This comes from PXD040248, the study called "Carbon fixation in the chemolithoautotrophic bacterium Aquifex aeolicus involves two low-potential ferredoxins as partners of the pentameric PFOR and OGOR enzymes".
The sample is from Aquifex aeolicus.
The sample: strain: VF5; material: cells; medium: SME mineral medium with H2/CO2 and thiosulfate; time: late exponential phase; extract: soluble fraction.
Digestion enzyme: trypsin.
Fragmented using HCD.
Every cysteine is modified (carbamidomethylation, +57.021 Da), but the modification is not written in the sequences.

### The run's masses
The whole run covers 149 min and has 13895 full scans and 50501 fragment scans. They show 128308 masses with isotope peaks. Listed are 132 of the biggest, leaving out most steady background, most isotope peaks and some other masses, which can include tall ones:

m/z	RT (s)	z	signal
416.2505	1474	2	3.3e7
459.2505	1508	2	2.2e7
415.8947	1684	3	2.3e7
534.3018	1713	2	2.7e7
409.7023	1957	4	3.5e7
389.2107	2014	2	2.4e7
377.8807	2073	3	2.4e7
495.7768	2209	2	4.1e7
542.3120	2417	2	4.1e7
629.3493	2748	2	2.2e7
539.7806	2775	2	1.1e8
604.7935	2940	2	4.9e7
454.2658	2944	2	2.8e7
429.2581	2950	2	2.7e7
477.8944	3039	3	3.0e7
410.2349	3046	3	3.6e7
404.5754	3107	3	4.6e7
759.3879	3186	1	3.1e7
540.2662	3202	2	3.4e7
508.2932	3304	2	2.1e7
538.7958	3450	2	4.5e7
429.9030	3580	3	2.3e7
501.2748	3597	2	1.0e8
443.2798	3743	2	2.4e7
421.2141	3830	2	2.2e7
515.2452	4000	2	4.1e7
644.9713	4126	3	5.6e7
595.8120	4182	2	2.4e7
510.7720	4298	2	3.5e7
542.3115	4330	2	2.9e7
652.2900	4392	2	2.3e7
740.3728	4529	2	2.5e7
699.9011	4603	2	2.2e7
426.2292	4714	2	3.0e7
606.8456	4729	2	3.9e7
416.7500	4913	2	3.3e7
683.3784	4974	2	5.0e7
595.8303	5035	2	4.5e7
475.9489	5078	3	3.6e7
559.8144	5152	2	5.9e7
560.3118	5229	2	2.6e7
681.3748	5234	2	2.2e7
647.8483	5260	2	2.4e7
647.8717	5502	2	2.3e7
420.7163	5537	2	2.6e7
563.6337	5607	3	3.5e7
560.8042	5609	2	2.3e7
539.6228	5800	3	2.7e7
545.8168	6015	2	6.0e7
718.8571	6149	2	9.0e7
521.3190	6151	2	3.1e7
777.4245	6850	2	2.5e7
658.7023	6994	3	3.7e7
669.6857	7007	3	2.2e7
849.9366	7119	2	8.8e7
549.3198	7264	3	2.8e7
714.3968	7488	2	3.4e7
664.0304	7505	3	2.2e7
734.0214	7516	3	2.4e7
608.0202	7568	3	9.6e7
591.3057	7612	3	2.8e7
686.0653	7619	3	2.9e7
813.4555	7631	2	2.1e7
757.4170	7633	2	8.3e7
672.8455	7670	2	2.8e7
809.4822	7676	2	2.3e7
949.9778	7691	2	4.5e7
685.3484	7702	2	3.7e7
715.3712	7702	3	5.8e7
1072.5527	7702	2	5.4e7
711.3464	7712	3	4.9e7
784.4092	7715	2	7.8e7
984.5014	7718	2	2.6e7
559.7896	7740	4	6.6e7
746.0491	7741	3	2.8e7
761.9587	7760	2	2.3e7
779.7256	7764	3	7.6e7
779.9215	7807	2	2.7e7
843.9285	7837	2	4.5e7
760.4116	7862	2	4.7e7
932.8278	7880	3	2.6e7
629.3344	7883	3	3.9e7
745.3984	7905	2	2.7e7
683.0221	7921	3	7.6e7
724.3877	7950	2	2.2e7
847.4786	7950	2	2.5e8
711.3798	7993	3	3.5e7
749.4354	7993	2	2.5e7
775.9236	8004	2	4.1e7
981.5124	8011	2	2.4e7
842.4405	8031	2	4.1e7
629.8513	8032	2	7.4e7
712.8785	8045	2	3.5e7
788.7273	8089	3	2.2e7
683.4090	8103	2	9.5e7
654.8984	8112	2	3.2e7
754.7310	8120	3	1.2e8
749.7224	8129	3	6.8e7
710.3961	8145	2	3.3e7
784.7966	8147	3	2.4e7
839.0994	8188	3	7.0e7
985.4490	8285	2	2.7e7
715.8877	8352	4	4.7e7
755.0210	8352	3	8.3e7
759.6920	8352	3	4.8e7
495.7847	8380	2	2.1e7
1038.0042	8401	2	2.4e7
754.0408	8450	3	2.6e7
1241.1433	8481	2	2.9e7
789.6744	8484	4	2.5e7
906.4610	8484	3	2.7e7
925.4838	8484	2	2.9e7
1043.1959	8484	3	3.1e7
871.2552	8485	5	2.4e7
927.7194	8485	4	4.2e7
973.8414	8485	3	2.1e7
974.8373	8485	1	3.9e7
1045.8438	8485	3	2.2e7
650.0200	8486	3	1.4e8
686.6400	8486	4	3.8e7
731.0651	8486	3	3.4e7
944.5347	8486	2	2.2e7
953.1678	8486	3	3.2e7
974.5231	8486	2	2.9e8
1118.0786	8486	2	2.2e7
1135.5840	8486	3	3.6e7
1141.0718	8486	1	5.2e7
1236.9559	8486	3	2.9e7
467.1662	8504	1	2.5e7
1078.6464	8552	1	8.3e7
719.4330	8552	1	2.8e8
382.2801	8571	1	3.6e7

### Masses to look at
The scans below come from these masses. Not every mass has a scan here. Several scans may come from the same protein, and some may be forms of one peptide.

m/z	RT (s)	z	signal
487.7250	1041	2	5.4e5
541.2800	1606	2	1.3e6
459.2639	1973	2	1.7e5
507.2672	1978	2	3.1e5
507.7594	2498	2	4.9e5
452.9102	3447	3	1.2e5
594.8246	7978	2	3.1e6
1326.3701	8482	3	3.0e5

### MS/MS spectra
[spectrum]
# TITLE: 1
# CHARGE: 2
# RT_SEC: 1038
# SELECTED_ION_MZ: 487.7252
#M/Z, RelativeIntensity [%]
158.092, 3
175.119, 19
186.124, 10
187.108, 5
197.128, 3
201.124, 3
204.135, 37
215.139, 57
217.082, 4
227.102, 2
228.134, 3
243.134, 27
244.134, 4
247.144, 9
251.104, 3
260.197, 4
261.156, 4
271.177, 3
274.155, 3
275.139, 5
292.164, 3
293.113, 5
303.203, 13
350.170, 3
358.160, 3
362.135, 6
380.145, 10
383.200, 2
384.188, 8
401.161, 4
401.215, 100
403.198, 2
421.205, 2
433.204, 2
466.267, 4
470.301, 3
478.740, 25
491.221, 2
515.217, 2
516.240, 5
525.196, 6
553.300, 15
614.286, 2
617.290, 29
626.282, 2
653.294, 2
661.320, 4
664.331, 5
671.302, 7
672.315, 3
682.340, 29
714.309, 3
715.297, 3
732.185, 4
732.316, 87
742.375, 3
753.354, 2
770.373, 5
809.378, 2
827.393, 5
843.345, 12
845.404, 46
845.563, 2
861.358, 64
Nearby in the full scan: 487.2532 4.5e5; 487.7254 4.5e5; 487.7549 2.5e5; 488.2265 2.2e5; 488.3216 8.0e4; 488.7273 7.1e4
Peak labels:
mz,ion
175.119,y1 +R
401.215,y3 +PE
516.240,y4 +D
617.290,y5 +T
732.316,y6 +D
861.358,y7 +E
243.134,b2 +IE
358.160,b3 +D
158.092,y1-NH3
383.200,y3-H2O
384.188,y3-NH3
714.309,y6-H2O
715.297,y6-NH3
843.345,y7-H2O
215.139,a2
217.082,int(DT)
227.102,int(PE)
Putative peptide: IEDTDPER [99%]
From: Glutamate--tRNA ligase (gltX, O67271)
Apparently also in the isolation window: KYESYVGK/2 at m/z 487.25, with y2 204.135, b2 292.164, y3 303.203, b3 421.205, y4 466.267, y5 553.300, b5 671.302, y6 682.340, b6 770.373, b7 827.393, y7 845.404

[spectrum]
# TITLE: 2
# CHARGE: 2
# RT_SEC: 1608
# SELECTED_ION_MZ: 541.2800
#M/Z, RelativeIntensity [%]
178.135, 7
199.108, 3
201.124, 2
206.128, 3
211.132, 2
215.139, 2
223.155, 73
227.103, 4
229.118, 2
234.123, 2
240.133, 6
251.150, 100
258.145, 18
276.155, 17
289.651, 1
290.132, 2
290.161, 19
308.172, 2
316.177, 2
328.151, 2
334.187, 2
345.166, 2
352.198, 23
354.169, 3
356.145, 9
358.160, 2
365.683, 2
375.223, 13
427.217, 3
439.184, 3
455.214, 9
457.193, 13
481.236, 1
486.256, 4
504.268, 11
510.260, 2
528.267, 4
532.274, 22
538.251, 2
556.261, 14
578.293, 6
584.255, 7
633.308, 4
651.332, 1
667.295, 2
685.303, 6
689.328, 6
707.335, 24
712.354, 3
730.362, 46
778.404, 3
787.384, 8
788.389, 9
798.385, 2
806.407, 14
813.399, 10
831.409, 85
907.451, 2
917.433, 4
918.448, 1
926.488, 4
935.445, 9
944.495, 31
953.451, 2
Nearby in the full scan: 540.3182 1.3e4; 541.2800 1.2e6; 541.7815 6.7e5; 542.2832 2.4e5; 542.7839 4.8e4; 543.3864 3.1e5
Peak labels:
mz,ion
276.155,y2 +EK
375.223,y3 +V
504.268,y4 +E
633.308,y5 +E
730.362,y6 +P
365.683,y6++
831.409,y7 +T
944.495,y8 +L
251.150,b2 +HL
352.198,b3 +T
578.293,b5 +PE
289.651,b5++
707.335,b6 +E
354.169,b6++
806.407,b7 +V
935.445,b8 +E
258.145,y2-H2O
486.256,y4-H2O
712.354,y6-H2O
813.399,y7-H2O
926.488,y8-H2O
334.187,b3-H2O
689.328,b6-H2O
345.166,b6-H2O++
788.389,b7-H2O
917.433,b8-H2O
223.155,a2
778.404,a7
907.451,a8
532.274,precursor-H2O++
199.108,int(TP)
201.124,int(EV-CO)
215.139,int(LT)
227.103,int(PE)
229.118,int(EV)
328.151,int(TPE)
356.145,int(PEE)
358.160,int(EEV)
455.214,int(PEEV)
457.193,int(TPEE)
584.255,int(PEEVE)
Putative peptide: HLTPEEVEK [99%]
From: Glutamate--tRNA ligase (gltX, O67271)

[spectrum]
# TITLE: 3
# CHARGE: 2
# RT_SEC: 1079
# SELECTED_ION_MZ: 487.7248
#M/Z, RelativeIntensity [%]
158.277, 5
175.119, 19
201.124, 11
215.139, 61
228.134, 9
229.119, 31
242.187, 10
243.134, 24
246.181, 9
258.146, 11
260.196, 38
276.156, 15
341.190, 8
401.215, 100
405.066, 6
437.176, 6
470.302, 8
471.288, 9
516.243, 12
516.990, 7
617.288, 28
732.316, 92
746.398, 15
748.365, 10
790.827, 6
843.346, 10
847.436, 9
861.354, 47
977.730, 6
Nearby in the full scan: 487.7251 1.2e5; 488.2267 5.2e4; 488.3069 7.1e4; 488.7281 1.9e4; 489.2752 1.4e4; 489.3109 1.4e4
Same precursor as scan 1. Shared peaks include scan 1's b2, y1, y3, y4, y5, y6 and y7.
Peak labels:
mz,ion
175.119,y1 +R
401.215,y3 +PE
516.243,y4 +D
617.288,y5 +T
732.316,y6 +D
861.354,y7 +E
243.134,b2 +IE
843.346,y7-H2O
215.139,a2
Putative peptide: IEDTDPER [99%]
From: Glutamate--tRNA ligase (gltX, O67271)

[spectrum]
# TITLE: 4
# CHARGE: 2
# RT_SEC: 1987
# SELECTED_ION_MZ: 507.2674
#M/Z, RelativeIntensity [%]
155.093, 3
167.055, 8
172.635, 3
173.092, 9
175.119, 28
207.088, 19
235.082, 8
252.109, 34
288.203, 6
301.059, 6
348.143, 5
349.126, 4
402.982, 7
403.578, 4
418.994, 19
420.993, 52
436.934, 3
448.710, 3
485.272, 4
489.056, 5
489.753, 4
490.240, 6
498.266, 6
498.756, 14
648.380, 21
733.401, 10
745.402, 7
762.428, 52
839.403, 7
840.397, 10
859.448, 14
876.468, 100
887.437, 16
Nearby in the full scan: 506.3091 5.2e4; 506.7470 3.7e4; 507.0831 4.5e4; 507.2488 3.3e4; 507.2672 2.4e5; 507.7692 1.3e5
Peak labels:
mz,ion
175.119,y1 +R
288.203,y2 +L
648.380,y6
762.428,y7 +N
876.468,y8 +N
252.109,b2 +HN
745.402,y7-NH3
859.448,y8-NH3
235.082,b2-NH3
348.143,b3-H2O
349.126,b3-NH3
498.266,precursor-H2O++
498.756,precursor-NH3++
Putative peptide: HNNGGFVLR [99%]
From: Glutamate--tRNA ligase (gltX, O67271)

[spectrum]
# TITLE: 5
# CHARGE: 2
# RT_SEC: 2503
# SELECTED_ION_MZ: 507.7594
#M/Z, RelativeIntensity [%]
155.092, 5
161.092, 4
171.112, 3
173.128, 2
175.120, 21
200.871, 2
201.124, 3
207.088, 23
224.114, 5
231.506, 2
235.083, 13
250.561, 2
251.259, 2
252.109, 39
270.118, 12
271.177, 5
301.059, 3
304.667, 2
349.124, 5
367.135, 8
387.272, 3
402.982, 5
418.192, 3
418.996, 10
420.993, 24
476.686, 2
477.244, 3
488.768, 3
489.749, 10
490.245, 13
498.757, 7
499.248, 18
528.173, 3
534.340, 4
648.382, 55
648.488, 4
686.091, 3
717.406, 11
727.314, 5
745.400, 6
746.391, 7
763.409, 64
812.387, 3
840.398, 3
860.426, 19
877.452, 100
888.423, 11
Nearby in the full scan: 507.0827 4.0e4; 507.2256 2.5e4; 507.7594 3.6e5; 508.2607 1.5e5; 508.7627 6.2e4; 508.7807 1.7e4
Relative to scan 4, this peptide measures about 0.98 Da heavier. Recurring here: that scan's b2, y1 and y6. Moved by the same mass: scan 4's y7 to 763.409, y8 to 877.452.
Peak labels:
mz,ion
175.120,y1 +R
387.272,y3 +VL
534.340,y4 +F
648.382,y6 +GG
763.409,y7 +N(+0.98)
877.452,y8 +N
252.109,b2 +HN
367.135,b3 +N(+0.98)
727.314,b7
840.398,b8 +L
271.177,y2-NH3
860.426,y8-NH3
235.083,b2-NH3
349.124,b3-H2O
224.114,a2
498.757,precursor-H2O++
499.248,precursor-NH3++
Putative peptide: HNN(+0.98)GGFVLR [99%]
From: Glutamate--tRNA ligase (gltX, O67271)

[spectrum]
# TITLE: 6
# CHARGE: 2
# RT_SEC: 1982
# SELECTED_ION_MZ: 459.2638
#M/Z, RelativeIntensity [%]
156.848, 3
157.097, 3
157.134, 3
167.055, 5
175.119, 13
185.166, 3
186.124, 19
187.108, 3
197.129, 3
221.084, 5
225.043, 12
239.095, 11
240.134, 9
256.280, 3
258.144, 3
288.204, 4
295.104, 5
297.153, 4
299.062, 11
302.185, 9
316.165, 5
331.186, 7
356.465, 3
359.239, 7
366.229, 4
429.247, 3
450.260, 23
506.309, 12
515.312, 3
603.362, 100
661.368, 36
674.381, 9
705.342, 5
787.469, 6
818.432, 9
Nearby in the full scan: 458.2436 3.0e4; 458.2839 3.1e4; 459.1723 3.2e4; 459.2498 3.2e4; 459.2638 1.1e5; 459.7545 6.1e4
Peak labels:
mz,ion
175.119,y1 +R
288.204,y2 +I
359.239,y3 +A
506.309,y4 +F
603.362,y5 +P
302.185,y5++
366.229,y6++ +K
297.153,b3-H2O
450.260,precursor-H2O++
186.124,int(GK)
316.165,int(PFA)
429.247,int(PFAI)
Putative peptide: EGKPFAIR [99%]
From: Glutamate--tRNA ligase (gltX, O67271)

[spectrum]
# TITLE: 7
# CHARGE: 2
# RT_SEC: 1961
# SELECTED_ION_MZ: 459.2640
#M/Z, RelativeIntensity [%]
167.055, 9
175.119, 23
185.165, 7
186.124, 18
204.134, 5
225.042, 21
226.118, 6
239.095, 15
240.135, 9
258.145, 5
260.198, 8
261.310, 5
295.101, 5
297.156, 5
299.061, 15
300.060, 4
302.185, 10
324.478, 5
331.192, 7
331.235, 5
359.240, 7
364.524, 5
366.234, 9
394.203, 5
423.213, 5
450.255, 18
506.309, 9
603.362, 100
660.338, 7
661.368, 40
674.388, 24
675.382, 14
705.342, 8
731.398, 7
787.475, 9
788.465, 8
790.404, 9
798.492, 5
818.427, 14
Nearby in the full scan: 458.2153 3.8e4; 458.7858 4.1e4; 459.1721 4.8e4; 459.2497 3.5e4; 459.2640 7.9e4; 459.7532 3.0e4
Same precursor as scan 6 and at about the same time. Recurring here: scan 6's y1, y3, y4, y5, y5++ and y6++.
Peak labels:
mz,ion
175.119,y1 +R
359.240,y3 +AI
506.309,y4 +F
603.362,y5 +P
302.185,y5++
366.234,y6++ +K
297.156,b3-H2O
450.255,precursor-H2O++
186.124,int(GK)
Putative peptide: EGKPFAIR [99%]
From: Glutamate--tRNA ligase (gltX, O67271)

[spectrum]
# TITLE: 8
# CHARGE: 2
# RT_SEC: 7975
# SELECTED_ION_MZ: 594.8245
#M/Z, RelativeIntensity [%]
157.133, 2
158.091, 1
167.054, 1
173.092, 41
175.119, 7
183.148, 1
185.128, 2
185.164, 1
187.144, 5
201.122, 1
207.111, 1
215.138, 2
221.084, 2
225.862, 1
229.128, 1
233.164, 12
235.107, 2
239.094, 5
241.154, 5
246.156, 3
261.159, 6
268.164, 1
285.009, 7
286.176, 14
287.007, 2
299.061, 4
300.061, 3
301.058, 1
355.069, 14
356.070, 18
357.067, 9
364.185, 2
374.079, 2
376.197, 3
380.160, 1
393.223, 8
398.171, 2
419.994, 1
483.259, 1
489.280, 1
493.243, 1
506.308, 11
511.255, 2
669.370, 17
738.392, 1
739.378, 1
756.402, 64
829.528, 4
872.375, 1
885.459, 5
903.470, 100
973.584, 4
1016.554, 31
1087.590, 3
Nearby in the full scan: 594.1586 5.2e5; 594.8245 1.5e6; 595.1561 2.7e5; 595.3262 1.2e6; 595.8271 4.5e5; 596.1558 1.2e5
Peak labels:
mz,ion
175.119,y1 +R
246.156,y2 +A
393.223,y3 +F
506.308,y4 +L
669.370,y5 +Y
756.402,y6 +S
903.470,y7 +F
1016.554,y8 +I
1087.590,y9 +A
173.092,b2 +TA
286.176,b3 +I
158.091,y1-NH3
229.128,y2-NH3
376.197,y3-NH3
489.280,y4-NH3
738.392,y6-H2O
739.378,y6-NH3
885.459,y7-H2O
268.164,b3-H2O
157.133,int(AI-CO)
185.128,int(AI)
207.111,int(FS-CO)
233.164,int(IF-CO)
235.107,int(FS)
261.159,int(IF)
364.185,int(SYL)
380.160,int(FSY-H2O)
398.171,int(FSY)
511.255,int(IFSY)
Putative peptide: TAIFSYLFAR [99%]
From: Glutamate--tRNA ligase (gltX, O67271)

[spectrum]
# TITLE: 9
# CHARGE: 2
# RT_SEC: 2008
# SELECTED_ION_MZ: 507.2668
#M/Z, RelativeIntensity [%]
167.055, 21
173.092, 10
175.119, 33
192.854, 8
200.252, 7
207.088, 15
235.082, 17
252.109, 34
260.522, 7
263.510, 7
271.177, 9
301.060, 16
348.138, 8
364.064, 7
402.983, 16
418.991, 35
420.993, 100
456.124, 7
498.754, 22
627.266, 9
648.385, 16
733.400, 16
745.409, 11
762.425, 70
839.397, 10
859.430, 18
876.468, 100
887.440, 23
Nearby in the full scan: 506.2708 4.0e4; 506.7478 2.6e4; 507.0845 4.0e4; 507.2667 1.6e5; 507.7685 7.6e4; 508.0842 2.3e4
Same precursor as scan 4 and at about the same time. Shared peaks include that scan's b2, y1, y6, y7 and y8.
Peak labels:
mz,ion
175.119,y1 +R
648.385,y6
762.425,y7 +N
876.468,y8 +N
252.109,b2 +HN
627.266,b6
271.177,y2-NH3
235.082,b2-NH3
348.138,b3-H2O
498.754,precursor-NH3++
Putative peptide: HNNGGFVLR [99%]
From: Glutamate--tRNA ligase (gltX, O67271)

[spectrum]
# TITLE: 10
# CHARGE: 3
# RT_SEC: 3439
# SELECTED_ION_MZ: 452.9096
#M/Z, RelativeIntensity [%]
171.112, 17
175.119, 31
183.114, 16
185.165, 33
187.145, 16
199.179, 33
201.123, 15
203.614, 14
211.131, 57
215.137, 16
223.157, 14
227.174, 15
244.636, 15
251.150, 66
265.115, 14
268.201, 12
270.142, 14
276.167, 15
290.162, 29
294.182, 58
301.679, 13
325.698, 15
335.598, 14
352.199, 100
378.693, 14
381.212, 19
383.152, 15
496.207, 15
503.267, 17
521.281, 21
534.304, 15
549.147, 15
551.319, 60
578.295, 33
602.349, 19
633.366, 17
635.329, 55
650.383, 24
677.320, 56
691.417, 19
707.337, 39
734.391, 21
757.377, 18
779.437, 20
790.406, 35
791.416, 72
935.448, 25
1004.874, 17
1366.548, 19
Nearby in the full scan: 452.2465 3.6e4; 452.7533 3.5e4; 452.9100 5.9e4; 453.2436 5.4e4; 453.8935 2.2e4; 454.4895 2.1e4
Compared with scan 2, this peptide measures about 275.16 Da heavier. Shared peaks include that scan's b2, b3, b5, b6 and b8. Shifted by that mass, divided by the ion's charge: that scan's y2 to 551.319 (y4 here), y3 to 650.383 (y5 here), y4 to 779.437 (y6 here), y6++ to 503.267 (y8++ here).
Peak labels:
mz,ion
294.182,y2 +FK
551.319,y4 +EK
650.383,y5 +V
325.698,y5++
779.437,y6 +E
503.267,y8++ +PE
251.150,b2 +HL
352.199,b3 +T
578.295,b5 +PE
707.337,b6 +E
935.448,b8 +VE
633.366,y5-NH3
381.212,y6-H2O++
223.157,a2
Putative peptide: HLTPEEVEKFK [99%]
From: Glutamate--tRNA ligase (gltX, O67271)

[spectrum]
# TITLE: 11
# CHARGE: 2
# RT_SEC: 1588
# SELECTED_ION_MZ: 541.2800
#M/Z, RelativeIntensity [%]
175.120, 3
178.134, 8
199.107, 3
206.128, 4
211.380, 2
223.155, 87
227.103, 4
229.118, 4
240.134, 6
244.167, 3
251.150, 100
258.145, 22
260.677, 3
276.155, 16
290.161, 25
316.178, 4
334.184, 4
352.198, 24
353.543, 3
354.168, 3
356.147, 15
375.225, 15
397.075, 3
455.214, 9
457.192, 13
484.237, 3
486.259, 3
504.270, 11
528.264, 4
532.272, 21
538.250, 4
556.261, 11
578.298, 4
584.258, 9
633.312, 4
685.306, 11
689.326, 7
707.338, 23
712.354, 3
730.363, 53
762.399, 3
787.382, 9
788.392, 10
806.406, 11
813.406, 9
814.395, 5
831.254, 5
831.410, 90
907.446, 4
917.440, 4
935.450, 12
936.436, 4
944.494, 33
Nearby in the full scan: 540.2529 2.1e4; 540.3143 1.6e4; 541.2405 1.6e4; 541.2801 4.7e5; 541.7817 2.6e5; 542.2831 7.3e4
Same precursor as scan 2 and at about the same time. The peaks in common include scan 2's b8, y2, y3, y4, y5, y6, y7 and y8.
Peak labels:
mz,ion
276.155,y2 +EK
375.225,y3 +V
504.270,y4 +E
633.312,y5 +E
730.363,y6 +P
831.410,y7 +T
944.494,y8 +L
251.150,b2 +HL
352.198,b3 +T
578.298,b5 +PE
707.338,b6 +E
354.168,b6++
806.406,b7 +V
935.450,b8 +E
258.145,y2-H2O
486.259,y4-H2O
712.354,y6-H2O
813.406,y7-H2O
334.184,b3-H2O
689.326,b6-H2O
788.392,b7-H2O
917.440,b8-H2O
223.155,a2
532.272,precursor-H2O++
199.107,int(TP)
227.103,int(PE)
229.118,int(EV)
356.147,int(PEE)
455.214,int(PEEV)
457.192,int(TPEE)
584.258,int(PEEVE)
Putative peptide: HLTPEEVEK [99%]
From: Glutamate--tRNA ligase (gltX, O67271)

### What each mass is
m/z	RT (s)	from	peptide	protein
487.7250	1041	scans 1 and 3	IEDTDPER	gltX
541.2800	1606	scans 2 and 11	HLTPEEVEK	gltX
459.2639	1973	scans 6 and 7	EGKPFAIR	gltX
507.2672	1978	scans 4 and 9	HNNGGFVLR	gltX
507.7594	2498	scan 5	HNN(+0.98)GGFVLR	gltX
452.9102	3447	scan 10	HLTPEEVEKFK	gltX
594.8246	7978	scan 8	TAIFSYLFAR	gltX
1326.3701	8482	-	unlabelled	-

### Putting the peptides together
- Scans 1, 2, 3, 4, 5, 6, 7, 8, 9, 10 and 11: 6 peptides of Glutamate--tRNA ligase (gltX, O67271). These scans cover residues 23-49, 127-137 and 139-146 of its 473 residues.